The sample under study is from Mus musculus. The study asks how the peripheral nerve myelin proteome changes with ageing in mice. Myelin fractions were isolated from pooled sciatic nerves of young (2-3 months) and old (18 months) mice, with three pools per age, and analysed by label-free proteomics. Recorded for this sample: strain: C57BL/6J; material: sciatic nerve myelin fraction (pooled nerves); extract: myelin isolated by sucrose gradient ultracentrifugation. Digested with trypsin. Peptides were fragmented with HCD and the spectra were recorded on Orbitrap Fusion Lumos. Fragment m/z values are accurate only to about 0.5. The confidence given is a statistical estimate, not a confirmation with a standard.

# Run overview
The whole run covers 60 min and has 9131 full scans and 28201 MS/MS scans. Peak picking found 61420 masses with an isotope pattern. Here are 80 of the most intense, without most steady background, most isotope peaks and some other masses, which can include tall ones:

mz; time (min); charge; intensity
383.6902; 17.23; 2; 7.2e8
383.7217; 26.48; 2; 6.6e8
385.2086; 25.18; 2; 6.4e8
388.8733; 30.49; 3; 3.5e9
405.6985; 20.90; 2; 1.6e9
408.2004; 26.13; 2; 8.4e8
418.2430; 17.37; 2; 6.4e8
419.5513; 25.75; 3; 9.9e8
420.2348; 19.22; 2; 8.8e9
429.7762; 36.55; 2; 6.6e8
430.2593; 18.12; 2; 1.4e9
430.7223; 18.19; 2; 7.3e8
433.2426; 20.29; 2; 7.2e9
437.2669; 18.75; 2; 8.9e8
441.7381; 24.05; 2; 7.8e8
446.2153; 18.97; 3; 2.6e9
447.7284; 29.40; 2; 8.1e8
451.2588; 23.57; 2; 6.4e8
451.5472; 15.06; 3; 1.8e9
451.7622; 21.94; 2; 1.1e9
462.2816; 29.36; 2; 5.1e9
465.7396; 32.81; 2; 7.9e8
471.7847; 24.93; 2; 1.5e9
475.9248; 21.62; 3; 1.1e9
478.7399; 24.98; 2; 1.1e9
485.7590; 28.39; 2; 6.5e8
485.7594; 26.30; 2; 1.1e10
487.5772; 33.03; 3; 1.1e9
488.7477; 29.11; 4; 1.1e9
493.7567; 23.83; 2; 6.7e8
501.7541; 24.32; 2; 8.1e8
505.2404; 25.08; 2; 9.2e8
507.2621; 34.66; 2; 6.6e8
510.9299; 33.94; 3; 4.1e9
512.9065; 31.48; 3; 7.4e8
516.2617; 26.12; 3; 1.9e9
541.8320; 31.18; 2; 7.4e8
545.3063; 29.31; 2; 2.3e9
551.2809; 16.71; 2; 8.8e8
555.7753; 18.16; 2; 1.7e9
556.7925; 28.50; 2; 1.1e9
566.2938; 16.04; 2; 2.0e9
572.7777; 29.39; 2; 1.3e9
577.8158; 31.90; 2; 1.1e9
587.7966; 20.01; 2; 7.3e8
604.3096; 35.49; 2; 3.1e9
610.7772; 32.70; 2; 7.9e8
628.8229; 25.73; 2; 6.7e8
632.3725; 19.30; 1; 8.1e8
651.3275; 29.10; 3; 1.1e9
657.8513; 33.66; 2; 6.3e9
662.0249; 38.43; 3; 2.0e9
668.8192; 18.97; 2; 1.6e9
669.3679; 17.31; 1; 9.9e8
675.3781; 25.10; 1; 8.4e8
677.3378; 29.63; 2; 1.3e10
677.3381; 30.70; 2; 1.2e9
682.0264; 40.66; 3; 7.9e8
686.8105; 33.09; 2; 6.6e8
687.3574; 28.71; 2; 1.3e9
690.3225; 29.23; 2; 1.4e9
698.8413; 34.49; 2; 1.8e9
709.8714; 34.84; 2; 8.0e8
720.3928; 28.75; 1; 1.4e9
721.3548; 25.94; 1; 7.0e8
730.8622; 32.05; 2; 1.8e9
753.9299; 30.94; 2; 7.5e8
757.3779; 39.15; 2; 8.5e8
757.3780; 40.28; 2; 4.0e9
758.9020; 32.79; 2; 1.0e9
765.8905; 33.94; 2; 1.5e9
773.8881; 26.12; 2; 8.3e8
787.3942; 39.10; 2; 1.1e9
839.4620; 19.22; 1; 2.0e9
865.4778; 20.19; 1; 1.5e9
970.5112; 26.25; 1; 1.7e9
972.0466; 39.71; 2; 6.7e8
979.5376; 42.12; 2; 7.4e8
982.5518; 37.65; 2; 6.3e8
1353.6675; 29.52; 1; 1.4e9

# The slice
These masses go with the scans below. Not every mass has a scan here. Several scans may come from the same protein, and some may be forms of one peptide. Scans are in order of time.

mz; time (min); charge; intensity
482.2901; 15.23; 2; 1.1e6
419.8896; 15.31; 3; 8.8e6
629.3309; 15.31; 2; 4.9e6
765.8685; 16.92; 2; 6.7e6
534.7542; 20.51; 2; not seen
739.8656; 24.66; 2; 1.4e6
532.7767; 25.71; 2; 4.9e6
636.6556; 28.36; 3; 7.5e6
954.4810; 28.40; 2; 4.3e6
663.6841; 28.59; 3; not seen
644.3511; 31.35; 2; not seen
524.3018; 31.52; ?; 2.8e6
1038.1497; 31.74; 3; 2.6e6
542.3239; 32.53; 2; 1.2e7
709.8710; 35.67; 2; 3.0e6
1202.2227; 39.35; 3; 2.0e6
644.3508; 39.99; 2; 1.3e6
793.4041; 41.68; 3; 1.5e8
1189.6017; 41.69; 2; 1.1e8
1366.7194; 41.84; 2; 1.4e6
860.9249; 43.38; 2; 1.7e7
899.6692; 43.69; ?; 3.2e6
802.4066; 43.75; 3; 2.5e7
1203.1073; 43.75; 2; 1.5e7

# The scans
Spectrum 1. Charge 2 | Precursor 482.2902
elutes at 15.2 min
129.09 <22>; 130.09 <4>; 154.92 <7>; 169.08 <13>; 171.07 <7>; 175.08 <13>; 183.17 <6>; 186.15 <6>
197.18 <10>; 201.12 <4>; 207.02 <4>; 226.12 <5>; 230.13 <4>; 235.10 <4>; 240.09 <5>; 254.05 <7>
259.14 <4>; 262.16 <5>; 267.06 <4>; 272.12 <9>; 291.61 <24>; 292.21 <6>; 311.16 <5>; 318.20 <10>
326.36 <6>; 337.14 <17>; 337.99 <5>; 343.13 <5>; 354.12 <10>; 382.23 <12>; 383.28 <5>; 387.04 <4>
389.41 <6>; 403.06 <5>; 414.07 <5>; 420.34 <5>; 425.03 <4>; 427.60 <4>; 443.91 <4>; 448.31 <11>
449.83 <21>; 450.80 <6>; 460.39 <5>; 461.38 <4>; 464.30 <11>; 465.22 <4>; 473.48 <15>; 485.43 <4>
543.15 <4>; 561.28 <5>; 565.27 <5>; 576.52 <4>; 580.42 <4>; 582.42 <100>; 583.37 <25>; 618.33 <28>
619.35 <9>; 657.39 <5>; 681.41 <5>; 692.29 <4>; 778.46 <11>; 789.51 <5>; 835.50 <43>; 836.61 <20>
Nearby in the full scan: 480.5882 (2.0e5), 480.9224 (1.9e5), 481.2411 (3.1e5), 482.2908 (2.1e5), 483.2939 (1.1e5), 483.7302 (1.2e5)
Candidates:
* KGPVPAAPAR (0.99)
Peak assignments:
129.09 <22> [?]; 130.09 <4> [?]; 154.92 <7> [?]; 169.08 <13> [b2-NH3+]; 171.07 <7> [?]; 175.08 <13> [y1+]; 183.17 <6> [?]; 186.15 <6> [b2+]
197.18 <10> [?]; 201.12 <4> [?]; 207.02 <4> [?]; 226.12 <5> [?]; 230.13 <4> [?]; 235.10 <4> [?]; 240.09 <5> [?]; 254.05 <7> [?]
259.14 <4> [?]; 262.16 <5> [?]; 267.06 <4> [?]; 272.12 <9> [?]; 291.61 <24> [y6++]; 292.21 <6> [?]; 311.16 <5> [?]; 318.20 <10> [?]
326.36 <6> [?]; 337.14 <17> [?]; 337.99 <5> [?]; 343.13 <5> [y3+]; 354.12 <10> [?]; 382.23 <12> [b4+]; 383.28 <5> [?]; 387.04 <4> [?]
389.41 <6> [?]; 403.06 <5> [?]; 414.07 <5> [?]; 420.34 <5> [?]; 425.03 <4> [?]; 427.60 <4> [?]; 443.91 <4> [?]; 448.31 <11> [?]
449.83 <21> [?]; 450.80 <6> [?]; 460.39 <5> [?]; 461.38 <4> [?]; 464.30 <11> [?]; 465.22 <4> [?]; 473.48 <15> [precursor-H2O++]; 485.43 <4> [?]
543.15 <4> [?]; 561.28 <5> [?]; 565.27 <5> [?]; 576.52 <4> [?]; 580.42 <4> [?]; 582.42 <100> [y6+]; 583.37 <25> [y6+ M+1]; 618.33 <28> [?]
619.35 <9> [?]; 657.39 <5> [?]; 681.41 <5> [y7+]; 692.29 <4> [?]; 778.46 <11> [y8+]; 789.51 <5> [b9+]; 835.50 <43> [y9+]; 836.61 <20> [y9+ M+1]

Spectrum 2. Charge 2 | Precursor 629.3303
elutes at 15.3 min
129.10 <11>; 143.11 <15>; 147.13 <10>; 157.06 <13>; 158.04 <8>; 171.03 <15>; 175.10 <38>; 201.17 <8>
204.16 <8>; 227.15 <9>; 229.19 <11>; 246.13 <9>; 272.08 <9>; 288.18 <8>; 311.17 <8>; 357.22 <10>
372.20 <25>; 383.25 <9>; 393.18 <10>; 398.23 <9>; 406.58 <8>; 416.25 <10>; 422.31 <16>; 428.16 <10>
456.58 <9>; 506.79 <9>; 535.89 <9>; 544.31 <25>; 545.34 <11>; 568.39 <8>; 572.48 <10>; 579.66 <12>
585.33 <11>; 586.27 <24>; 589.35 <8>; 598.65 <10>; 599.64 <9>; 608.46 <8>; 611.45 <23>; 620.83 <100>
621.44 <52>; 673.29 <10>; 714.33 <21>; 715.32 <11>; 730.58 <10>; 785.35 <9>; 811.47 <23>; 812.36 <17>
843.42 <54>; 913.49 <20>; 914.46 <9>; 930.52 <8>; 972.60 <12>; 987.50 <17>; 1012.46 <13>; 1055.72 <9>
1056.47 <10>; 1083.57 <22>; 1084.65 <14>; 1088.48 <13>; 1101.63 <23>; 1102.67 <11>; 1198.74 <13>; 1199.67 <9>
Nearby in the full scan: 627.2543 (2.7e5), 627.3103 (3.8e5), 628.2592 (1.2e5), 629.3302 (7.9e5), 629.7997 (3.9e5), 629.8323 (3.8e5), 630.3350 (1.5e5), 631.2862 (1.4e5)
Candidates:
* REVAEEAQVAR (0.99)
Peak assignments:
129.10 <11> [a1+]; 143.11 <15> [?]; 147.13 <10> [?]; 157.06 <13> [y1-H2O+]; 158.04 <8> [?]; 171.03 <15> [?]; 175.10 <38> [y1+]; 201.17 <8> [?]
204.16 <8> [?]; 227.15 <9> [?]; 229.19 <11> [?]; 246.13 <9> [y2+]; 272.08 <9> [?]; 288.18 <8> [?]; 311.17 <8> [?]; 357.22 <10> [a3+]
372.20 <25> [?]; 383.25 <9> [?]; 393.18 <10> [?]; 398.23 <9> [?]; 406.58 <8> [?]; 416.25 <10> [?]; 422.31 <16> [?]; 428.16 <10> [?]
456.58 <9> [?]; 506.79 <9> [?]; 535.89 <9> [?]; 544.31 <25> [y5+]; 545.34 <11> [y5+ M+1]; 568.39 <8> [b5-NH3+]; 572.48 <10> [?]; 579.66 <12> [?]
585.33 <11> [b5+]; 586.27 <24> [?]; 589.35 <8> [?]; 598.65 <10> [?]; 599.64 <9> [?]; 608.46 <8> [?]; 611.45 <23> [?]; 620.83 <100> [?]
621.44 <52> [?]; 673.29 <10> [y6+]; 714.33 <21> [b6+]; 715.32 <11> [b6+ M+1]; 730.58 <10> [?]; 785.35 <9> [b7+]; 811.47 <23> [?]; 812.36 <17> [?]
843.42 <54> [?]; 913.49 <20> [b8+]; 914.46 <9> [b8+ M+1]; 930.52 <8> [?]; 972.60 <12> [y9+]; 987.50 <17> [?]; 1012.46 <13> [b9+]; 1055.72 <9> [?]
1056.47 <10> [?]; 1083.57 <22> [b10+]; 1084.65 <14> [b10+ M+1]; 1088.48 <13> [?]; 1101.63 <23> [y10+]; 1102.67 <11> [y10+ M+1]; 1198.74 <13> [?]; 1199.67 <9> [?]

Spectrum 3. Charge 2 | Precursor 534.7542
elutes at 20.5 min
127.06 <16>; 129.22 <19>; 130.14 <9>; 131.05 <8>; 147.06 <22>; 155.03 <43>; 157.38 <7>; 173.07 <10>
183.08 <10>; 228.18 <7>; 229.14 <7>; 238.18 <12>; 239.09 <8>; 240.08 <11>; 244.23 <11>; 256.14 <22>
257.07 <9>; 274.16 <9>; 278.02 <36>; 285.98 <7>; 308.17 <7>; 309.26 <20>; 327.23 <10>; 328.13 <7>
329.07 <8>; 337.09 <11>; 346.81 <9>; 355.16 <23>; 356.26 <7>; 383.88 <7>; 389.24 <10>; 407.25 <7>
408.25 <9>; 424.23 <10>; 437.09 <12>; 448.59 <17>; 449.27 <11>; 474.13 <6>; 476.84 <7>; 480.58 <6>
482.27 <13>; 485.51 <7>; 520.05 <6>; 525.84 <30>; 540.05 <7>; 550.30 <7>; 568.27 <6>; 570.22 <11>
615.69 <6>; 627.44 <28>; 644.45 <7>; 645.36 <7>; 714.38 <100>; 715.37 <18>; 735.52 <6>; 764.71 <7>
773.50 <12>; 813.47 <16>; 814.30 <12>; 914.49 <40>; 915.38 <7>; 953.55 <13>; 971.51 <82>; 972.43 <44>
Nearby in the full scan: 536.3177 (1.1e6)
Candidates:
* PGTVSGYEMK (0.99)
Peak assignments:
127.06 <16> [a2+]; 129.22 <19> [y1-H2O+]; 130.14 <9> [?]; 131.05 <8> [?]; 147.06 <22> [y1+]; 155.03 <43> [b2+]; 157.38 <7> [?]; 173.07 <10> [?]
183.08 <10> [?]; 228.18 <7> [a3+]; 229.14 <7> [?]; 238.18 <12> [b3-H2O+]; 239.09 <8> [?]; 240.08 <11> [?]; 244.23 <11> [?]; 256.14 <22> [b3+]
257.07 <9> [?]; 274.16 <9> [?]; 278.02 <36> [y2+]; 285.98 <7> [?]; 308.17 <7> [?]; 309.26 <20> [?]; 327.23 <10> [a4+]; 328.13 <7> [?]
329.07 <8> [?]; 337.09 <11> [b4-H2O+]; 346.81 <9> [?]; 355.16 <23> [b4+]; 356.26 <7> [b4+ M+1]; 383.88 <7> [?]; 389.24 <10> [y3-H2O+]; 407.25 <7> [y3+]
408.25 <9> [?]; 424.23 <10> [b5-H2O+]; 437.09 <12> [?]; 448.59 <17> [?]; 449.27 <11> [?]; 474.13 <6> [?]; 476.84 <7> [?]; 480.58 <6> [?]
482.27 <13> [?]; 485.51 <7> [?]; 520.05 <6> [?]; 525.84 <30> [precursor-H2O++]; 540.05 <7> [?]; 550.30 <7> [?]; 568.27 <6> [?]; 570.22 <11> [y4+]
615.69 <6> [?]; 627.44 <28> [y5+]; 644.45 <7> [b7-H2O+]; 645.36 <7> [?]; 714.38 <100> [y6+]; 715.37 <18> [y6+ M+1]; 735.52 <6> [?]; 764.71 <7> [?]
773.50 <12> [b8-H2O+]; 813.47 <16> [y7+]; 814.30 <12> [?]; 914.49 <40> [y8+]; 915.38 <7> [y8+ M+1]; 953.55 <13> [y9-H2O+]; 971.51 <82> [y9+]; 972.43 <44> [y9+ M+1]

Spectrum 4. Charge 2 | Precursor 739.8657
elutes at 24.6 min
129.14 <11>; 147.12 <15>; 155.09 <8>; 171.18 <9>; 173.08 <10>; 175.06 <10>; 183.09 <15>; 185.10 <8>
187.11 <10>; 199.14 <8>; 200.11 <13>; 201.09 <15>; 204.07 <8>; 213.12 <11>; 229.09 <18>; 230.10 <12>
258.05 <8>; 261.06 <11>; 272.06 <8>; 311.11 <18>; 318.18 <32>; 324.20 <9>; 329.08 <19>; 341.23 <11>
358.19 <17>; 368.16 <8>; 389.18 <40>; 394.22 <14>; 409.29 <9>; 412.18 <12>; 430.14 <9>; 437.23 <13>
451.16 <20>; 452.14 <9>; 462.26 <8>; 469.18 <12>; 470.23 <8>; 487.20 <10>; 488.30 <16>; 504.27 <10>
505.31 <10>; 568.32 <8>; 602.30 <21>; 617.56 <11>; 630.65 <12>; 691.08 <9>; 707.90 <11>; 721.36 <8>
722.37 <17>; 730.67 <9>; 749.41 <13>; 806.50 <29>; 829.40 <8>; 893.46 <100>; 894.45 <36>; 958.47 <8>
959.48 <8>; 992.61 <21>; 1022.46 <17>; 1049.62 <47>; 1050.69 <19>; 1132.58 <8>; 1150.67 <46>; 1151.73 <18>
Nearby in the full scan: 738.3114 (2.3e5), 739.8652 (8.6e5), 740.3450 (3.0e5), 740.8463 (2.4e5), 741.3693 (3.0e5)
Candidates:
* EAQTGVSGFNVAGGGK (0.99)
Peak assignments:
129.14 <11> [y1-H2O+]; 147.12 <15> [y1+]; 155.09 <8> [?]; 171.18 <9> [?]; 173.08 <10> [a2+]; 175.06 <10> [?]; 183.09 <15> [b2-H2O+]; 185.10 <8> [?]
187.11 <10> [y2-NH3+]; 199.14 <8> [?]; 200.11 <13> [?]; 201.09 <15> [b2+]; 204.07 <8> [y2+]; 213.12 <11> [?]; 229.09 <18> [?]; 230.10 <12> [?]
258.05 <8> [?]; 261.06 <11> [y3+]; 272.06 <8> [?]; 311.11 <18> [b3-H2O+]; 318.18 <32> [y4+]; 324.20 <9> [?]; 329.08 <19> [b3+]; 341.23 <11> [?]
358.19 <17> [?]; 368.16 <8> [?]; 389.18 <40> [y5+]; 394.22 <14> [?]; 409.29 <9> [?]; 412.18 <12> [b4-H2O+]; 430.14 <9> [b4+]; 437.23 <13> [?]
451.16 <20> [?]; 452.14 <9> [?]; 462.26 <8> [?]; 469.18 <12> [b5-H2O+]; 470.23 <8> [?]; 487.20 <10> [b5+]; 488.30 <16> [y6+]; 504.27 <10> [?]
505.31 <10> [?]; 568.32 <8> [b6-H2O+]; 602.30 <21> [y7+]; 617.56 <11> [?]; 630.65 <12> [?]; 691.08 <9> [?]; 707.90 <11> [?]; 721.36 <8> [?]
722.37 <17> [?]; 730.67 <9> [?]; 749.41 <13> [y8+]; 806.50 <29> [y9+]; 829.40 <8> [?]; 893.46 <100> [y10+]; 894.45 <36> [y10+ M+1]; 958.47 <8> [?]
959.48 <8> [?]; 992.61 <21> [y11+]; 1022.46 <17> [?]; 1049.62 <47> [y12+]; 1050.69 <19> [y12+ M+1]; 1132.58 <8> [y13-H2O+]; 1150.67 <46> [y13+]; 1151.73 <18> [y13+ M+1]

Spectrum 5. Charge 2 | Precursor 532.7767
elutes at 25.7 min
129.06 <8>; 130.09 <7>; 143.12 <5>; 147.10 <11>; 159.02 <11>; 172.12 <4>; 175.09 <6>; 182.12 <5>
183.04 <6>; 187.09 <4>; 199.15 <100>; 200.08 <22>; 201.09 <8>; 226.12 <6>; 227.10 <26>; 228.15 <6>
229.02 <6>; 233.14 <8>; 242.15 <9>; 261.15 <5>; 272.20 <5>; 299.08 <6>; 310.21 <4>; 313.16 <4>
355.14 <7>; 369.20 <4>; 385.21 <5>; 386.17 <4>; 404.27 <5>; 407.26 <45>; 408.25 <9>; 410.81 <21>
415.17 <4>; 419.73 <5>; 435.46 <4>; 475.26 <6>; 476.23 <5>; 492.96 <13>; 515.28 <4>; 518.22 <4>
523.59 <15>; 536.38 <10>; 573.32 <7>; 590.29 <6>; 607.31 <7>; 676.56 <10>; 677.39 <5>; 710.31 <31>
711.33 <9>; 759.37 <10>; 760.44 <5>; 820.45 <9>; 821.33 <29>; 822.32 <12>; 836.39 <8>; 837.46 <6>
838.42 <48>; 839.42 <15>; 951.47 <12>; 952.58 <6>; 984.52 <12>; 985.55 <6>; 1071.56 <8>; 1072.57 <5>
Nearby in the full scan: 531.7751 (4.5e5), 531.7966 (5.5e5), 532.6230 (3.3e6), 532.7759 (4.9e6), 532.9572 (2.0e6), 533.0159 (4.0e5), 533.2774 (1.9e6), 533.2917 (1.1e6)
Candidates:
* LLQCAEPYK (0.99)
Peak assignments:
129.06 <8> [y1-H2O+]; 130.09 <7> [?]; 143.12 <5> [?]; 147.10 <11> [y1+]; 159.02 <11> [?]; 172.12 <4> [?]; 175.09 <6> [?]; 182.12 <5> [?]
183.04 <6> [?]; 187.09 <4> [?]; 199.15 <100> [a2+]; 200.08 <22> [?]; 201.09 <8> [?]; 226.12 <6> [?]; 227.10 <26> [b2+]; 228.15 <6> [?]
229.02 <6> [?]; 233.14 <8> [?]; 242.15 <9> [?]; 261.15 <5> [?]; 272.20 <5> [?]; 299.08 <6> [?]; 310.21 <4> [y2+]; 313.16 <4> [?]
355.14 <7> [?]; 369.20 <4> [?]; 385.21 <5> [?]; 386.17 <4> [?]; 404.27 <5> [?]; 407.26 <45> [y3+]; 408.25 <9> [y3+ M+1]; 410.81 <21> [y7-H2O++]
415.17 <4> [?]; 419.73 <5> [y7++]; 435.46 <4> [?]; 475.26 <6> [?]; 476.23 <5> [?]; 492.96 <13> [?]; 515.28 <4> [?]; 518.22 <4> [y4-H2O+]
523.59 <15> [precursor-H2O++]; 536.38 <10> [y4+]; 573.32 <7> [?]; 590.29 <6> [y5-NH3+]; 607.31 <7> [y5+]; 676.56 <10> [?]; 677.39 <5> [?]; 710.31 <31> [y6+]
711.33 <9> [y6+ M+1]; 759.37 <10> [?]; 760.44 <5> [?]; 820.45 <9> [y7-H2O+]; 821.33 <29> [y7-NH3+]; 822.32 <12> [y7-NH3+ M+1]; 836.39 <8> [?]; 837.46 <6> [?]
838.42 <48> [y7+]; 839.42 <15> [y7+ M+1]; 951.47 <12> [y8+]; 952.58 <6> [y8+ M+1]; 984.52 <12> [?]; 985.55 <6> [?]; 1071.56 <8> [?]; 1072.57 <5> [?]

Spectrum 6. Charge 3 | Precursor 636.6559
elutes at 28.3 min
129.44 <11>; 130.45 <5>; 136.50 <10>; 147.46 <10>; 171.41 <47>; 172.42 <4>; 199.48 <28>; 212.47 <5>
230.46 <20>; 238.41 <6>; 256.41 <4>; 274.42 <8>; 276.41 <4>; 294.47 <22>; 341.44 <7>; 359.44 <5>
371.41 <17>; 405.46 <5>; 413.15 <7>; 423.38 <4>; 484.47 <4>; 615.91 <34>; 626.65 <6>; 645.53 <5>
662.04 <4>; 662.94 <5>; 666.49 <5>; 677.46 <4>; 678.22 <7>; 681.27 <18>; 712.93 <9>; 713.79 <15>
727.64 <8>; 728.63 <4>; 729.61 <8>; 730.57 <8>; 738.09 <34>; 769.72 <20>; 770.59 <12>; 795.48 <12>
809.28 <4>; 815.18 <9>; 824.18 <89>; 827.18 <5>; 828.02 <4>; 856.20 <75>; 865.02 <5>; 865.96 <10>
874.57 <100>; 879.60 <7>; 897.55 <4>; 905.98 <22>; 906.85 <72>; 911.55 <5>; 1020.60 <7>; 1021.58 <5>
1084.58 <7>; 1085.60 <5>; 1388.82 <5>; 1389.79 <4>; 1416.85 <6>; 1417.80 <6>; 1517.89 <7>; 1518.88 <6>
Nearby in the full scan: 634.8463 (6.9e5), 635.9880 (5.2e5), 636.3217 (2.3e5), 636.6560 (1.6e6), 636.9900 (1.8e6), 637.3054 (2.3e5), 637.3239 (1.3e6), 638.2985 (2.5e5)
Candidates:
* PTGDLALRPGTVSGYEM[+15.9949]K (0.99)
Peak assignments:
129.44 <11> [y1-H2O+]; 130.45 <5> [?]; 136.50 <10> [imm. Y]; 147.46 <10> [y1+]; 171.41 <47> [a2+]; 172.42 <4> [?]; 199.48 <28> [b2+]; 212.47 <5> [y3++]
230.46 <20> [?]; 238.41 <6> [b3-H2O+]; 256.41 <4> [b3+]; 274.42 <8> [?]; 276.41 <4> [y2-H2O+]; 294.47 <22> [y2+]; 341.44 <7> [?]; 359.44 <5> [?]
371.41 <17> [b4+]; 405.46 <5> [y3-H2O+]; 413.15 <7> [b8++]; 423.38 <4> [y3+]; 484.47 <4> [b5+]; 615.91 <34> [?]; 626.65 <6> [?]; 645.53 <5> [?]
662.04 <4> [b14++]; 662.94 <5> [?]; 666.49 <5> [?]; 677.46 <4> [?]; 678.22 <7> [?]; 681.27 <18> [?]; 712.93 <9> [y13++]; 713.79 <15> [?]
727.64 <8> [?]; 728.63 <4> [?]; 729.61 <8> [?]; 730.57 <8> [?]; 738.09 <34> [?]; 769.72 <20> [y14++]; 770.59 <12> [?]; 795.48 <12> [?]
809.28 <4> [?]; 815.18 <9> [?]; 824.18 <89> [?]; 827.18 <5> [y15++]; 828.02 <4> [?]; 856.20 <75> [?]; 865.02 <5> [?]; 865.96 <10> [?]
874.57 <100> [?]; 879.60 <7> [?]; 897.55 <4> [?]; 905.98 <22> [y17++]; 906.85 <72> [?]; 911.55 <5> [?]; 1020.60 <7> [?]; 1021.58 <5> [?]
1084.58 <7> [y10+]; 1085.60 <5> [y10+ M+1]; 1388.82 <5> [?]; 1389.79 <4> [?]; 1416.85 <6> [?]; 1417.80 <6> [?]; 1517.89 <7> [?]; 1518.88 <6> [?]

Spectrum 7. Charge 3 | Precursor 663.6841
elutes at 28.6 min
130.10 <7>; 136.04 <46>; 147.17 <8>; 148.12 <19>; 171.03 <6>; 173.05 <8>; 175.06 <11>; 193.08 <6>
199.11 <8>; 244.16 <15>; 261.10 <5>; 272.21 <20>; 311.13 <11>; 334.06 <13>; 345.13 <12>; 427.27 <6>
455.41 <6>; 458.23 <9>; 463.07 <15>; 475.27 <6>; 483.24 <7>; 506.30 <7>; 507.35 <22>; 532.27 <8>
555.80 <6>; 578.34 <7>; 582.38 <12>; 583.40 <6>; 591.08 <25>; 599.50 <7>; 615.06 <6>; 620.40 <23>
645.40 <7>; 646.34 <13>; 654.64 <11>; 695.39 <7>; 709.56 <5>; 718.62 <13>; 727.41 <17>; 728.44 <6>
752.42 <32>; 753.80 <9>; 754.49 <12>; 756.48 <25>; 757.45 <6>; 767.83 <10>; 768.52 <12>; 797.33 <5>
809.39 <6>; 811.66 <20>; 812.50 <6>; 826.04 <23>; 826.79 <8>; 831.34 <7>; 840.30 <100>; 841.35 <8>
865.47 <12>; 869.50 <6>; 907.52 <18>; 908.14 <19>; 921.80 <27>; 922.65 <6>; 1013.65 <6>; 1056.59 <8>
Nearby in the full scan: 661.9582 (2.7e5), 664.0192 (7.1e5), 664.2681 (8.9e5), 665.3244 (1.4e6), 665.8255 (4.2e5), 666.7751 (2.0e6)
Candidates:
* RTVPTGDLALRPGTVSGYE (0.99)
Peak assignments:
130.10 <7> [?]; 136.04 <46> [imm. Y]; 147.17 <8> [?]; 148.12 <19> [y1+]; 171.03 <6> [?]; 173.05 <8> [?]; 175.06 <11> [?]; 193.08 <6> [?]
199.11 <8> [?]; 244.16 <15> [?]; 261.10 <5> [?]; 272.21 <20> [?]; 311.13 <11> [y2+]; 334.06 <13> [?]; 345.13 <12> [?]; 427.27 <6> [?]
455.41 <6> [?]; 458.23 <9> [?]; 463.07 <15> [?]; 475.27 <6> [?]; 483.24 <7> [y9++]; 506.30 <7> [?]; 507.35 <22> [?]; 532.27 <8> [?]
555.80 <6> [?]; 578.34 <7> [?]; 582.38 <12> [?]; 583.40 <6> [?]; 591.08 <25> [b11++]; 599.50 <7> [?]; 615.06 <6> [?]; 620.40 <23> [?]
645.40 <7> [?]; 646.34 <13> [?]; 654.64 <11> [?]; 695.39 <7> [?]; 709.56 <5> [?]; 718.62 <13> [b14++]; 727.41 <17> [b7+]; 728.44 <6> [b7+ M+1]
752.42 <32> [?]; 753.80 <9> [?]; 754.49 <12> [?]; 756.48 <25> [?]; 757.45 <6> [?]; 767.83 <10> [b15++]; 768.52 <12> [?]; 797.33 <5> [?]
809.39 <6> [y8+]; 811.66 <20> [b16++]; 812.50 <6> [?]; 826.04 <23> [?]; 826.79 <8> [?]; 831.34 <7> [?]; 840.30 <100> [b17++ or b8+]; 841.35 <8> [?]
865.47 <12> [?]; 869.50 <6> [?]; 907.52 <18> [?]; 908.14 <19> [y18-H2O++]; 921.80 <27> [b18++]; 922.65 <6> [?]; 1013.65 <6> [?]; 1056.59 <8> [?]

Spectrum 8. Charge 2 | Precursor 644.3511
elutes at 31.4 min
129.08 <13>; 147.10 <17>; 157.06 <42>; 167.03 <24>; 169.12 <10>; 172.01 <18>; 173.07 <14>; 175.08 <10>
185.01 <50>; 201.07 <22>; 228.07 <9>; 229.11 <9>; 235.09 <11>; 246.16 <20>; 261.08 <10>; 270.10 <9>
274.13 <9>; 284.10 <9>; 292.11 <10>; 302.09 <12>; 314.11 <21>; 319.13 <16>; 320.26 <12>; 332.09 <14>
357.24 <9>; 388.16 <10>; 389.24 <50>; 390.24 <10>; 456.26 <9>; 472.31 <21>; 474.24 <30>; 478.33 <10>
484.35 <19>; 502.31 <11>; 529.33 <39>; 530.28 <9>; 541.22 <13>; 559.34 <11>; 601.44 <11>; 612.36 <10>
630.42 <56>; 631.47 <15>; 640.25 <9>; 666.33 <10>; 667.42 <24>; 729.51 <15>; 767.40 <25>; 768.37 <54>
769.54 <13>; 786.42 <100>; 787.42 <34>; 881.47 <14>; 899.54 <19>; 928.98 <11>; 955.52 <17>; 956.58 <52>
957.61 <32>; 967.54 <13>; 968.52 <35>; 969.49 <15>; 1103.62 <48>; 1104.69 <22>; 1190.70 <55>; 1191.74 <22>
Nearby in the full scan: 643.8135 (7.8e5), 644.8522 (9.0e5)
Candidates:
* PSFGIGVTGPEVK (0.99)
Peak assignments:
129.08 <13> [y1-H2O+]; 147.10 <17> [y1+]; 157.06 <42> [a2+]; 167.03 <24> [b2-H2O+]; 169.12 <10> [?]; 172.01 <18> [?]; 173.07 <14> [?]; 175.08 <10> [?]
185.01 <50> [b2+]; 201.07 <22> [?]; 228.07 <9> [?]; 229.11 <9> [?]; 235.09 <11> [?]; 246.16 <20> [y2+]; 261.08 <10> [?]; 270.10 <9> [?]
274.13 <9> [?]; 284.10 <9> [?]; 292.11 <10> [?]; 302.09 <12> [?]; 314.11 <21> [b3-H2O+]; 319.13 <16> [?]; 320.26 <12> [?]; 332.09 <14> [b3+]
357.24 <9> [y3-H2O+]; 388.16 <10> [?]; 389.24 <50> [b4+]; 390.24 <10> [b4+ M+1]; 456.26 <9> [?]; 472.31 <21> [y4+]; 474.24 <30> [a5+]; 478.33 <10> [?]
484.35 <19> [b5-H2O+]; 502.31 <11> [b5+]; 529.33 <39> [y5+]; 530.28 <9> [y5+ M+1]; 541.22 <13> [b6-H2O+]; 559.34 <11> [b6+]; 601.44 <11> [?]; 612.36 <10> [y6-H2O+]
630.42 <56> [y6+]; 631.47 <15> [y6+ M+1]; 640.25 <9> [?]; 666.33 <10> [?]; 667.42 <24> [?]; 729.51 <15> [y7+]; 767.40 <25> [?]; 768.37 <54> [?]
769.54 <13> [?]; 786.42 <100> [y8+]; 787.42 <34> [y8+ M+1]; 881.47 <14> [?]; 899.54 <19> [y9+]; 928.98 <11> [?]; 955.52 <17> [?]; 956.58 <52> [y10+]
957.61 <32> [y10+ M+1]; 967.54 <13> [?]; 968.52 <35> [?]; 969.49 <15> [?]; 1103.62 <48> [y11+]; 1104.69 <22> [y11+ M+1]; 1190.70 <55> [y12+]; 1191.74 <22> [y12+ M+1]

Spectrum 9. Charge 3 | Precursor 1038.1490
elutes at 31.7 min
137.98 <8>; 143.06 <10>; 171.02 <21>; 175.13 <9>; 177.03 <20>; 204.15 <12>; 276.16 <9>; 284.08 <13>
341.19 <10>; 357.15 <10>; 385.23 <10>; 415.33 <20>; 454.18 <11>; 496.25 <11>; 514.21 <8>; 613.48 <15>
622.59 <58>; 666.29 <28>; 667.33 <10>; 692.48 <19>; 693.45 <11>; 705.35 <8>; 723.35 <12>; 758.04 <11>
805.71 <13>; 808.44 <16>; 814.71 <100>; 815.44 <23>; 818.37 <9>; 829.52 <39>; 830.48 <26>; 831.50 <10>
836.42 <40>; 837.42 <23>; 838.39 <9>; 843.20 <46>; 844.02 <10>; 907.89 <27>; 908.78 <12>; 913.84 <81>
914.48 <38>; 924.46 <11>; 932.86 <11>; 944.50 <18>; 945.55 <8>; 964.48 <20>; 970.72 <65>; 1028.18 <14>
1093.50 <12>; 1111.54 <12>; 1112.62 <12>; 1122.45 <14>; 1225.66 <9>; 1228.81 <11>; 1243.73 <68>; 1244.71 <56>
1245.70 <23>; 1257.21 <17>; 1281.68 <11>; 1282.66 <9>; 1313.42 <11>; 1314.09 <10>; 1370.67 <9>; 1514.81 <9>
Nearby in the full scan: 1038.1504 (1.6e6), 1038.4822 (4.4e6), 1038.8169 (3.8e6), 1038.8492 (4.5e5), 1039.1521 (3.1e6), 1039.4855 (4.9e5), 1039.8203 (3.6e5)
Candidates: no reliable match

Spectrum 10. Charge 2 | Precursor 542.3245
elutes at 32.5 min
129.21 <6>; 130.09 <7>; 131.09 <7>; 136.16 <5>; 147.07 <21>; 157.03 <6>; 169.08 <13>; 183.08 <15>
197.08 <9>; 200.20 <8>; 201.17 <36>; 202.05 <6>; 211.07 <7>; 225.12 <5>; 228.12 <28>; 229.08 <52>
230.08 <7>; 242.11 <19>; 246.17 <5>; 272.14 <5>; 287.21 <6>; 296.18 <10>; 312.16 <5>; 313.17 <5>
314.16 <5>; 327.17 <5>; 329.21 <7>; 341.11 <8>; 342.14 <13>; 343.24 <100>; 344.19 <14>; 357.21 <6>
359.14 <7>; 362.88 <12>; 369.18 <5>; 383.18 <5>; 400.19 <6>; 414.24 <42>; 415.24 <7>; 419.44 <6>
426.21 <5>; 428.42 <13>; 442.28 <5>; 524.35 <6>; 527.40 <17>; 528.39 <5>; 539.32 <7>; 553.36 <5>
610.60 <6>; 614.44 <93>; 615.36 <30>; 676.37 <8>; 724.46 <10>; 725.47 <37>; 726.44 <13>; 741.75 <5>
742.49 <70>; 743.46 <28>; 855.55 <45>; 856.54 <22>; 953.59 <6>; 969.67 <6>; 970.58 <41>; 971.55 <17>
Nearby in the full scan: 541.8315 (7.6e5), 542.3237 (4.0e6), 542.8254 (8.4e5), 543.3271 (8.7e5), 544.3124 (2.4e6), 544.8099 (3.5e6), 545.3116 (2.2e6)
Candidates:
* LN[+0.9840]IQSLAPVK (0.98)
Peak assignments:
129.21 <6> [y1-H2O+]; 130.09 <7> [y1-NH3+]; 131.09 <7> [?]; 136.16 <5> [?]; 147.07 <21> [y1+]; 157.03 <6> [?]; 169.08 <13> [?]; 183.08 <15> [?]
197.08 <9> [?]; 200.20 <8> [?]; 201.17 <36> [a2+]; 202.05 <6> [?]; 211.07 <7> [b2-H2O+]; 225.12 <5> [?]; 228.12 <28> [y2-H2O+]; 229.08 <52> [b2+]
230.08 <7> [?]; 242.11 <19> [?]; 246.17 <5> [y2+]; 272.14 <5> [?]; 287.21 <6> [?]; 296.18 <10> [?]; 312.16 <5> [?]; 313.17 <5> [?]
314.16 <5> [a3+]; 327.17 <5> [?]; 329.21 <7> [?]; 341.11 <8> [?]; 342.14 <13> [b3+]; 343.24 <100> [y3+]; 344.19 <14> [?]; 357.21 <6> [?]
359.14 <7> [?]; 362.88 <12> [y7-H2O++]; 369.18 <5> [?]; 383.18 <5> [?]; 400.19 <6> [?]; 414.24 <42> [y4+]; 415.24 <7> [y4+ M+1]; 419.44 <6> [?]
426.21 <5> [?]; 428.42 <13> [y8++]; 442.28 <5> [a4+]; 524.35 <6> [?]; 527.40 <17> [y5+]; 528.39 <5> [y5+ M+1]; 539.32 <7> [b5-H2O+]; 553.36 <5> [?]
610.60 <6> [?]; 614.44 <93> [y6+]; 615.36 <30> [y6+ M+1]; 676.37 <8> [?]; 724.46 <10> [y7-H2O+ or b7-NH3+]; 725.47 <37> [y7-NH3+]; 726.44 <13> [y7-NH3+ M+1]; 741.75 <5> [?]
742.49 <70> [y7+]; 743.46 <28> [y7+ M+1]; 855.55 <45> [y8+]; 856.54 <22> [y8+ M+1]; 953.59 <6> [y9-NH3+]; 969.67 <6> [?]; 970.58 <41> [y9+]; 971.55 <17> [y9+ M+1]

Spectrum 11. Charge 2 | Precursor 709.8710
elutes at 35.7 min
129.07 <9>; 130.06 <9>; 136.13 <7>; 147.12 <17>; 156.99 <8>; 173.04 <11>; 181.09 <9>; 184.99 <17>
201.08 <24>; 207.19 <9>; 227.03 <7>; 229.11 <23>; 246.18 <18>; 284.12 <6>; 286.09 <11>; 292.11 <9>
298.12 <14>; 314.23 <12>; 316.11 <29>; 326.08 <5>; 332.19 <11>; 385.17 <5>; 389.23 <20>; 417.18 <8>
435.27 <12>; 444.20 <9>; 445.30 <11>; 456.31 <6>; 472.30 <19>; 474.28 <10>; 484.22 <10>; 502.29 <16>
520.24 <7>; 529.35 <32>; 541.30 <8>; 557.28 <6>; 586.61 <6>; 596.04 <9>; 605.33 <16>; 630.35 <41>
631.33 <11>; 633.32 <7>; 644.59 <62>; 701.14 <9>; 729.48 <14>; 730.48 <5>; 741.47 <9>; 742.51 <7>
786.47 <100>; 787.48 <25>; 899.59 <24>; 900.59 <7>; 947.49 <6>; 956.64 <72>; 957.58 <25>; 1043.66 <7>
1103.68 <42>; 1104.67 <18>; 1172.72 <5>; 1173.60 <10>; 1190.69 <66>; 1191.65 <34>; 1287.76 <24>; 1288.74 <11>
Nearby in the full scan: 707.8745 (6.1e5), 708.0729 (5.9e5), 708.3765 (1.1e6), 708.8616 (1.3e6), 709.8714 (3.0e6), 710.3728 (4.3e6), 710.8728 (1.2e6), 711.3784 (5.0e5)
Compared with scan 8, the neutral mass is about 131.04 Da heavier. Recurring here: that scan's y5+, y6+, y7+, y8+, y9+, y10+, y11+ and y12+. Shifted by that mass: that scan's b2+ to 316.11 (b3+ here), b4+ to 520.24 (b5+ here), b5+ to 633.32 (b6+ here).
Candidates:
* MPSFGIGVTGPEVK (0.99)
Peak assignments:
129.07 <9> [y1-H2O+]; 130.06 <9> [y1-NH3+]; 136.13 <7> [?]; 147.12 <17> [y1+]; 156.99 <8> [?]; 173.04 <11> [?]; 181.09 <9> [?]; 184.99 <17> [?]
201.08 <24> [a2+]; 207.19 <9> [?]; 227.03 <7> [?]; 229.11 <23> [b2+]; 246.18 <18> [y2+]; 284.12 <6> [?]; 286.09 <11> [?]; 292.11 <9> [?]
298.12 <14> [b3-H2O+]; 314.23 <12> [?]; 316.11 <29> [b3+]; 326.08 <5> [?]; 332.19 <11> [?]; 385.17 <5> [?]; 389.23 <20> [?]; 417.18 <8> [?]
435.27 <12> [a4+]; 444.20 <9> [?]; 445.30 <11> [b4-H2O+]; 456.31 <6> [?]; 472.30 <19> [y4+]; 474.28 <10> [?]; 484.22 <10> [?]; 502.29 <16> [b5-H2O+]
520.24 <7> [b5+]; 529.35 <32> [y5+]; 541.30 <8> [?]; 557.28 <6> [?]; 586.61 <6> [?]; 596.04 <9> [y12++]; 605.33 <16> [a6+]; 630.35 <41> [y6+]
631.33 <11> [y6+ M+1]; 633.32 <7> [b6+]; 644.59 <62> [y13++]; 701.14 <9> [precursor-H2O++]; 729.48 <14> [y7+]; 730.48 <5> [y7+ M+1]; 741.47 <9> [?]; 742.51 <7> [?]
786.47 <100> [y8+]; 787.48 <25> [y8+ M+1]; 899.59 <24> [y9+]; 900.59 <7> [y9+ M+1]; 947.49 <6> [b10+]; 956.64 <72> [y10+]; 957.58 <25> [y10+ M+1]; 1043.66 <7> [?]
1103.68 <42> [y11+]; 1104.67 <18> [y11+ M+1]; 1172.72 <5> [y12-H2O+]; 1173.60 <10> [b12+]; 1190.69 <66> [y12+]; 1191.65 <34> [y12+ M+1]; 1287.76 <24> [y13+]; 1288.74 <11> [y13+ M+1]

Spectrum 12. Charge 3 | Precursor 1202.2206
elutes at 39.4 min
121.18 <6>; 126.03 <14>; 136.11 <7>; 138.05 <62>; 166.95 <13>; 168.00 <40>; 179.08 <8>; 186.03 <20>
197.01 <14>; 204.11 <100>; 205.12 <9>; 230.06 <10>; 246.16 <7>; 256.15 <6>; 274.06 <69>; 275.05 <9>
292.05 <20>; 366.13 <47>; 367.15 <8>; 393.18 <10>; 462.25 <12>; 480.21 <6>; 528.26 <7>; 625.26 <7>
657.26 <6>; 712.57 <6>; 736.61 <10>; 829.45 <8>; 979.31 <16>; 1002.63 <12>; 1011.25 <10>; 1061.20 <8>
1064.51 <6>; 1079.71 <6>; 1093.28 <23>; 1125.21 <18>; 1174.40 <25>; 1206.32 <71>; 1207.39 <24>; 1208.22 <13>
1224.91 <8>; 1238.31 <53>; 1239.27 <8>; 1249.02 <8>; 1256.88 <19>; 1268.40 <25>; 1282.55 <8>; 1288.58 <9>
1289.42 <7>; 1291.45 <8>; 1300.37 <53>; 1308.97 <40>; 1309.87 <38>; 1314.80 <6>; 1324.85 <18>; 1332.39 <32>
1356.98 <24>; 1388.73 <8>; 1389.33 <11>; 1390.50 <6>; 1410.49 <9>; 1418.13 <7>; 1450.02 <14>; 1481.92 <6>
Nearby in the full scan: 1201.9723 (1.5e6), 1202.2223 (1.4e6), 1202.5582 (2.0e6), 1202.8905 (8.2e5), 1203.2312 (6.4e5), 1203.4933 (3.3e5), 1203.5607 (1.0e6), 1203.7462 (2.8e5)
Candidates:
* NDYSYWLSTPEPMPM[+15.9949]SM[+15.9949]APISGDNIRPFISR (0.45)
* NDYSYWLSTPEPM[+15.9949]PM[+15.9949]SMAPISGDNIRPFISR (0.25)
* NDYSYWLSTPEPM[+15.9949]PMSM[+15.9949]APISGDNIRPFISR (0.25)
Too few site-determining ions to place the modification firmly.
Peak assignments (top candidate):
121.18 <6> [?]; 126.03 <14> [?]; 136.11 <7> [imm. Y]; 138.05 <62> [?]; 166.95 <13> [?]; 168.00 <40> [?]; 179.08 <8> [?]; 186.03 <20> [?]
197.01 <14> [?]; 204.11 <100> [?]; 205.12 <9> [?]; 230.06 <10> [b2+]; 246.16 <7> [?]; 256.15 <6> [?]; 274.06 <69> [?]; 275.05 <9> [?]
292.05 <20> [?]; 366.13 <47> [?]; 367.15 <8> [?]; 393.18 <10> [b3+]; 462.25 <12> [b4-H2O+]; 480.21 <6> [b4+]; 528.26 <7> [?]; 625.26 <7> [b5-H2O+]
657.26 <6> [?]; 712.57 <6> [?]; 736.61 <10> [y13++]; 829.45 <8> [b6+]; 979.31 <16> [?]; 1002.63 <12> [y8+]; 1011.25 <10> [y18++]; 1061.20 <8> [?]
1064.51 <6> [?]; 1079.71 <6> [?]; 1093.28 <23> [?]; 1125.21 <18> [y20++]; 1174.40 <25> [y10+]; 1206.32 <71> [?]; 1207.39 <24> [?]; 1208.22 <13> [?]
1224.91 <8> [?]; 1238.31 <53> [y22++]; 1239.27 <8> [?]; 1249.02 <8> [?]; 1256.88 <19> [?]; 1268.40 <25> [?]; 1282.55 <8> [?]; 1288.58 <9> [y23++]
1289.42 <7> [?]; 1291.45 <8> [?]; 1300.37 <53> [?]; 1308.97 <40> [?]; 1309.87 <38> [?]; 1314.80 <6> [?]; 1324.85 <18> [?]; 1332.39 <32> [y24++]
1356.98 <24> [?]; 1388.73 <8> [y25++]; 1389.33 <11> [?]; 1390.50 <6> [?]; 1410.49 <9> [?]; 1418.13 <7> [?]; 1450.02 <14> [?]; 1481.92 <6> [y26++]

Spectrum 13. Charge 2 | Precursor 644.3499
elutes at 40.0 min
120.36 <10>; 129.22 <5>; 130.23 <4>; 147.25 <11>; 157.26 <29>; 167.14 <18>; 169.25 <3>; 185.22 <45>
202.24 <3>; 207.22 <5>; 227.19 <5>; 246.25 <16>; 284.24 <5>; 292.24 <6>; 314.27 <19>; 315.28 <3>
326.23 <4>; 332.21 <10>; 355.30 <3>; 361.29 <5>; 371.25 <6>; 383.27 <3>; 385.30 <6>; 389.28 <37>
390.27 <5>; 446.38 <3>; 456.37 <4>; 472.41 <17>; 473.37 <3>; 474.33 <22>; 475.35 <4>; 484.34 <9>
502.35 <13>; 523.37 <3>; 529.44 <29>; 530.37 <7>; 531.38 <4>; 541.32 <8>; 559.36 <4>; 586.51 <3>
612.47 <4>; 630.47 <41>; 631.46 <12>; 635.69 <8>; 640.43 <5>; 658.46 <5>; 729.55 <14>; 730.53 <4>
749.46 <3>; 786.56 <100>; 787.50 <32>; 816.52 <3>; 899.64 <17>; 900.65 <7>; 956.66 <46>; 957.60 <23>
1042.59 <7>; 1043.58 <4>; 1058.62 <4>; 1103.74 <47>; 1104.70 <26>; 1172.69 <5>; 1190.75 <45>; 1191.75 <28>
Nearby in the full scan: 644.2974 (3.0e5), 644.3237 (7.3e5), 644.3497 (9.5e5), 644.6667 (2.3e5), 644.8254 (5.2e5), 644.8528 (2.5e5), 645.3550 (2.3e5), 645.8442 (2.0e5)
Same precursor as scan 8, but 9 min later. Shared peaks include that scan's y5+, y6+, y7+, y8+, y9+, y10+, y11+ and y12+.
Candidates:
* PSFGIGVTGPEVK (0.99)
Peak assignments:
120.36 <10> [imm. F]; 129.22 <5> [y1-H2O+]; 130.23 <4> [?]; 147.25 <11> [y1+]; 157.26 <29> [a2+]; 167.14 <18> [b2-H2O+]; 169.25 <3> [?]; 185.22 <45> [b2+]
202.24 <3> [?]; 207.22 <5> [?]; 227.19 <5> [?]; 246.25 <16> [y2+]; 284.24 <5> [?]; 292.24 <6> [?]; 314.27 <19> [b3-H2O+]; 315.28 <3> [?]
326.23 <4> [?]; 332.21 <10> [b3+]; 355.30 <3> [?]; 361.29 <5> [a4+]; 371.25 <6> [b4-H2O+]; 383.27 <3> [?]; 385.30 <6> [?]; 389.28 <37> [b4+]
390.27 <5> [b4+ M+1]; 446.38 <3> [?]; 456.37 <4> [?]; 472.41 <17> [y4+]; 473.37 <3> [y4+ M+1]; 474.33 <22> [a5+]; 475.35 <4> [?]; 484.34 <9> [b5-H2O+]
502.35 <13> [b5+]; 523.37 <3> [?]; 529.44 <29> [y5+]; 530.37 <7> [y5+ M+1]; 531.38 <4> [?]; 541.32 <8> [b6-H2O+]; 559.36 <4> [b6+]; 586.51 <3> [?]
612.47 <4> [y6-H2O+]; 630.47 <41> [y6+]; 631.46 <12> [y6+ M+1]; 635.69 <8> [precursor-H2O++]; 640.43 <5> [b7-H2O+]; 658.46 <5> [b7+]; 729.55 <14> [y7+]; 730.53 <4> [y7+ M+1]
749.46 <3> [?]; 786.56 <100> [y8+]; 787.50 <32> [y8+ M+1]; 816.52 <3> [b9+]; 899.64 <17> [y9+]; 900.65 <7> [y9+ M+1]; 956.66 <46> [y10+]; 957.60 <23> [y10+ M+1]
1042.59 <7> [b11+]; 1043.58 <4> [b11+ M+1]; 1058.62 <4> [?]; 1103.74 <47> [y11+]; 1104.70 <26> [y11+ M+1]; 1172.69 <5> [y12-H2O+]; 1190.75 <45> [y12+]; 1191.75 <28> [y12+ M+1]

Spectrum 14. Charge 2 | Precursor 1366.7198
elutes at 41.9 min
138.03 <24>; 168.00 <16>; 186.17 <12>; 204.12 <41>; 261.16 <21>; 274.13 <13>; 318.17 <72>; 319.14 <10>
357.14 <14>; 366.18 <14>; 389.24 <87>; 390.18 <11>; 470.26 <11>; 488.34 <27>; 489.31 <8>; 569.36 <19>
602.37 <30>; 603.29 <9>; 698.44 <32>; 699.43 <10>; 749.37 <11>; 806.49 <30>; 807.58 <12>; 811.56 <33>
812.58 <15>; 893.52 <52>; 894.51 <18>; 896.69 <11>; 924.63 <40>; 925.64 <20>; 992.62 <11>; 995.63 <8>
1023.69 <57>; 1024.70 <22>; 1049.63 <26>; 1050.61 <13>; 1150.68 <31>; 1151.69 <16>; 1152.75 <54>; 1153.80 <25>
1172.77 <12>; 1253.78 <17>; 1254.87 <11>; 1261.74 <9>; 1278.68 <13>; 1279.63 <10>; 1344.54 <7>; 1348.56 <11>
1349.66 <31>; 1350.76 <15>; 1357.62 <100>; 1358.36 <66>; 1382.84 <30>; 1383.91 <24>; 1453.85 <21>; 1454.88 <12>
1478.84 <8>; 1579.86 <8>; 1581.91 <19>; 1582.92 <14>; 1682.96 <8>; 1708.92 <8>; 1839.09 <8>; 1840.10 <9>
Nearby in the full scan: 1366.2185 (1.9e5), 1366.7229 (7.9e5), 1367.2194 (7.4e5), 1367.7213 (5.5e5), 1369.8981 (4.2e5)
Candidates:
* RAELVEIIVETEAQTGVSGFNVAGGGK with an M+1 precursor (0.99)
Peak assignments:
138.03 <24> [?]; 168.00 <16> [?]; 186.17 <12> [y2-H2O+]; 204.12 <41> [y2+]; 261.16 <21> [y3+]; 274.13 <13> [?]; 318.17 <72> [y4+]; 319.14 <10> [?]
357.14 <14> [b3+]; 366.18 <14> [?]; 389.24 <87> [y5+]; 390.18 <11> [y5+ M+1]; 470.26 <11> [b4+]; 488.34 <27> [y6+]; 489.31 <8> [y6+ M+1]; 569.36 <19> [b5+]
602.37 <30> [y7+]; 603.29 <9> [y7+ M+1]; 698.44 <32> [b6+]; 699.43 <10> [b6+ M+1]; 749.37 <11> [y8+]; 806.49 <30> [y9+]; 807.58 <12> [y9+ M+1]; 811.56 <33> [b7+]
812.58 <15> [b7+ M+1]; 893.52 <52> [y10+]; 894.51 <18> [y10+ M+1]; 896.69 <11> [a8+]; 924.63 <40> [b8+]; 925.64 <20> [b8+ M+1]; 992.62 <11> [y11+]; 995.63 <8> [a9+]
1023.69 <57> [b9+]; 1024.70 <22> [b9+ M+1]; 1049.63 <26> [y12+]; 1050.61 <13> [y12+ M+1]; 1150.68 <31> [y13+]; 1151.69 <16> [y13+ M+1]; 1152.75 <54> [b10+]; 1153.80 <25> [b10+ M+1]
1172.77 <12> [?]; 1253.78 <17> [b11+]; 1254.87 <11> [b11+ M+1]; 1261.74 <9> [y14-NH3+]; 1278.68 <13> [y14+]; 1279.63 <10> [y14+ M+1]; 1344.54 <7> [?]; 1348.56 <11> [?]
1349.66 <31> [y15+]; 1350.76 <15> [y15+ M+1]; 1357.62 <100> [precursor-H2O++]; 1358.36 <66> [?]; 1382.84 <30> [b12+]; 1383.91 <24> [b12+ M+1]; 1453.85 <21> [b13+]; 1454.88 <12> [b13+ M+1]
1478.84 <8> [y16+]; 1579.86 <8> [y17+]; 1581.91 <19> [b14+]; 1582.92 <14> [b14+ M+1]; 1682.96 <8> [b15+]; 1708.92 <8> [y18+]; 1839.09 <8> [b17+]; 1840.10 <9> [b17+ M+1]

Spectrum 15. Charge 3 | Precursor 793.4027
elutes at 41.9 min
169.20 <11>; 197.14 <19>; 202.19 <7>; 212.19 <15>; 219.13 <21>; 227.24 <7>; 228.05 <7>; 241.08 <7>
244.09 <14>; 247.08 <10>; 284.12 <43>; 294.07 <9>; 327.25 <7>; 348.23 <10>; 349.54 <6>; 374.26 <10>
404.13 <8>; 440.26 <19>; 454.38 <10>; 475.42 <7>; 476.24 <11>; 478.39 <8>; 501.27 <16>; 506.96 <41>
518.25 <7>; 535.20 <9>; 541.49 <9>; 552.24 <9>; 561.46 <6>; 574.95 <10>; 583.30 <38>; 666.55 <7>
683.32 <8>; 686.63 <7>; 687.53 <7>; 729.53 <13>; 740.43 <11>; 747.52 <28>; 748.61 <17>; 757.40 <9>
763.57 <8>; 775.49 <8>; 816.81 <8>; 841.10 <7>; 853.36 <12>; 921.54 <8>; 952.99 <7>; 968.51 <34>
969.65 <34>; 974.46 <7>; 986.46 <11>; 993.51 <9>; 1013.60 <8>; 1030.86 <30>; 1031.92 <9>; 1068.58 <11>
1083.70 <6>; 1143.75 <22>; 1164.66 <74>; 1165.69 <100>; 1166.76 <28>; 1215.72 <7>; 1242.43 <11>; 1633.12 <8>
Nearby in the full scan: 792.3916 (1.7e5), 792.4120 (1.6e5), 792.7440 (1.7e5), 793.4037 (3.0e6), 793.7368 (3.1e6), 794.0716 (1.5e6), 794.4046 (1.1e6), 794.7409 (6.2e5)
Candidates:
* M[+15.9949]VTGALGTPADLAPVDVEFSFPK (0.99)
Peak assignments:
169.20 <11> [?]; 197.14 <19> [?]; 202.19 <7> [?]; 212.19 <15> [?]; 219.13 <21> [a2+]; 227.24 <7> [y2-NH3+]; 228.05 <7> [?]; 241.08 <7> [?]
244.09 <14> [y2+]; 247.08 <10> [b2+]; 284.12 <43> [?]; 294.07 <9> [?]; 327.25 <7> [?]; 348.23 <10> [b3+]; 349.54 <6> [?]; 374.26 <10> [y3-NH3+ or b8++]
404.13 <8> [?]; 440.26 <19> [?]; 454.38 <10> [?]; 475.42 <7> [?]; 476.24 <11> [b5+]; 478.39 <8> [y4+]; 501.27 <16> [?]; 506.96 <41> [b11-H2O++]
518.25 <7> [?]; 535.20 <9> [?]; 541.49 <9> [?]; 552.24 <9> [?]; 561.46 <6> [a6+]; 574.95 <10> [?]; 583.30 <38> [?]; 666.55 <7> [?]
683.32 <8> [?]; 686.63 <7> [?]; 687.53 <7> [?]; 729.53 <13> [b8-H2O+]; 740.43 <11> [?]; 747.52 <28> [b8+]; 748.61 <17> [b8+ M+1]; 757.40 <9> [?]
763.57 <8> [b16++]; 775.49 <8> [?]; 816.81 <8> [y15++]; 841.10 <7> [?]; 853.36 <12> [y7+]; 921.54 <8> [?]; 952.99 <7> [?]; 968.51 <34> [y8+]
969.65 <34> [?]; 974.46 <7> [?]; 986.46 <11> [?]; 993.51 <9> [?]; 1013.60 <8> [?]; 1030.86 <30> [?]; 1031.92 <9> [?]; 1068.58 <11> [?]
1083.70 <6> [?]; 1143.75 <22> [b12+]; 1164.66 <74> [y10+]; 1165.69 <100> [?]; 1166.76 <28> [?]; 1215.72 <7> [?]; 1242.43 <11> [?]; 1633.12 <8> [?]

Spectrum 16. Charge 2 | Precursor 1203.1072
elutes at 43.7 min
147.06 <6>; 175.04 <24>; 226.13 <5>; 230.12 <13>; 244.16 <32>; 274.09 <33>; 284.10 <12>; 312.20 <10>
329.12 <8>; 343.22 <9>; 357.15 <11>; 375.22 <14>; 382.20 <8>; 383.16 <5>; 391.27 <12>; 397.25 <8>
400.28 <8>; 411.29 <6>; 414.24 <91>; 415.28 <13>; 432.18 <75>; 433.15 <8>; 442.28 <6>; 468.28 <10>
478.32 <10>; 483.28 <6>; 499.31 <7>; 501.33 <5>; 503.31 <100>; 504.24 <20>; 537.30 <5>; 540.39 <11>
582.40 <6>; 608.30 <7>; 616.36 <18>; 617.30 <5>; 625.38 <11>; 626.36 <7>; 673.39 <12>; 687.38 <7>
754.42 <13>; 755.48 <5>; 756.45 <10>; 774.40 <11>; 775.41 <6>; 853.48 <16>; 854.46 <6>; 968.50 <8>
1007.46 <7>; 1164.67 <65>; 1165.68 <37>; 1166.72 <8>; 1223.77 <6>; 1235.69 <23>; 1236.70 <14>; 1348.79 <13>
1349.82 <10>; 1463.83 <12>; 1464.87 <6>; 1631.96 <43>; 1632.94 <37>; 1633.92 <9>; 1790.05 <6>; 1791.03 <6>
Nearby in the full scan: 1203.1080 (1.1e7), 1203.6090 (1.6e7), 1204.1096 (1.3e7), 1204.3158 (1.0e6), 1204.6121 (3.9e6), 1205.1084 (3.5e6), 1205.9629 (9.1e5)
Compared with scan 15, the neutral mass is about 27.01 Da heavier. The peaks in common include scan 15's y2+, y4+, y8+ and y10+. Shifted by that mass: scan 15's b2+ to 274.09, b3+ to 375.22, b5+ to 503.31, b8+ to 774.40.
Candidates:
* [+43.0058]-MVTGALGTPADLAPVDVEFSFPK (0.90)
Peak assignments:
147.06 <6> [?]; 175.04 <24> [b1+]; 226.13 <5> [y2-H2O+]; 230.12 <13> [?]; 244.16 <32> [y2+]; 274.09 <33> [b2+]; 284.10 <12> [?]; 312.20 <10> [?]
329.12 <8> [?]; 343.22 <9> [?]; 357.15 <11> [b3-H2O+]; 375.22 <14> [b3+]; 382.20 <8> [?]; 383.16 <5> [?]; 391.27 <12> [y3+]; 397.25 <8> [?]
400.28 <8> [?]; 411.29 <6> [?]; 414.24 <91> [b4-H2O+]; 415.28 <13> [b4-H2O+ M+1]; 432.18 <75> [b4+]; 433.15 <8> [b4+ M+1]; 442.28 <6> [?]; 468.28 <10> [?]
478.32 <10> [y4+]; 483.28 <6> [?]; 499.31 <7> [?]; 501.33 <5> [?]; 503.31 <100> [b5+]; 504.24 <20> [b5+ M+1]; 537.30 <5> [?]; 540.39 <11> [?]
582.40 <6> [?]; 608.30 <7> [y5-NH3+]; 616.36 <18> [b6+]; 617.30 <5> [b6+ M+1]; 625.38 <11> [y5+]; 626.36 <7> [?]; 673.39 <12> [b7+]; 687.38 <7> [?]
754.42 <13> [y6+]; 755.48 <5> [y6+ M+1]; 756.45 <10> [b8-H2O+]; 774.40 <11> [b8+]; 775.41 <6> [b8+ M+1]; 853.48 <16> [y7+ or b9-H2O+]; 854.46 <6> [?]; 968.50 <8> [y8+]
1007.46 <7> [?]; 1164.67 <65> [y10+]; 1165.68 <37> [y10+ M+1]; 1166.72 <8> [?]; 1223.77 <6> [b13-H2O+]; 1235.69 <23> [y11+]; 1236.70 <14> [y11+ M+1]; 1348.79 <13> [y12+]
1349.82 <10> [y12+ M+1]; 1463.83 <12> [y13+]; 1464.87 <6> [y13+ M+1]; 1631.96 <43> [y15+]; 1632.94 <37> [y15+ M+1]; 1633.92 <9> [?]; 1790.05 <6> [y17+]; 1791.03 <6> [y17+ M+1]

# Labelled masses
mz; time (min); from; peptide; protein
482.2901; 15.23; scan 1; KGPVPAAPAR; Prx
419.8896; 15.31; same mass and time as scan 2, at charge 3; REVAEEAQVAR; Prx
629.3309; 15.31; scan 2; REVAEEAQVAR; Prx
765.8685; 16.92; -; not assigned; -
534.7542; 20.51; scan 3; PGTVSGYEMK; Prx
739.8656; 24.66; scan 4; EAQTGVSGFNVAGGGK; Prx
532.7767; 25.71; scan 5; LLQCAEPYK; Prx
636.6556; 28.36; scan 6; PTGDLALRPGTVSGYEM[+15.9949]K; Prx
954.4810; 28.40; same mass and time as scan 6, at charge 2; PTGDLALRPGTVSGYEM[+15.9949]K; Prx
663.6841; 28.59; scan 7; RTVPTGDLALRPGTVSGYE; Prx
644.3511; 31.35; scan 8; PSFGIGVTGPEVK; a variant or close relative of Prx
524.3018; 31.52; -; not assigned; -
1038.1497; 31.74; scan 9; not assigned; -
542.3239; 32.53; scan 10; LN[+0.9840]IQSLAPVK; Prx
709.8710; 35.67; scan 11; MPSFGIGVTGPEVK; a variant or close relative of Prx
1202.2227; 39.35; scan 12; NDYSYWLSTPEPMPM[+15.9949]SM[+15.9949]APISGDNIRPFISR (site uncertain); Col4a1
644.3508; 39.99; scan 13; PSFGIGVTGPEVK; a variant or close relative of Prx
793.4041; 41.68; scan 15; M[+15.9949]VTGALGTPADLAPVDVEFSFPK; Prx
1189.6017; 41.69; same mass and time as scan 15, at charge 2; M[+15.9949]VTGALGTPADLAPVDVEFSFPK; Prx
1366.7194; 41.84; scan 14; RAELVEIIVETEAQTGVSGFNVAGGGK with an M+1 precursor; Prx
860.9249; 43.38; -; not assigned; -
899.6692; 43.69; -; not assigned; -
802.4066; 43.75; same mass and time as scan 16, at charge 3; [+43.0058]-MVTGALGTPADLAPVDVEFSFPK; Prx
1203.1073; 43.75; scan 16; [+43.0058]-MVTGALGTPADLAPVDVEFSFPK; Prx

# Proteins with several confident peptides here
- Scans 1, 2, 3, 4, 5, 6, 7, 8, 10, 11, 13, 14, 15 and 16: 12 peptides of Periaxin (Prx, O55103) or of its close relatives.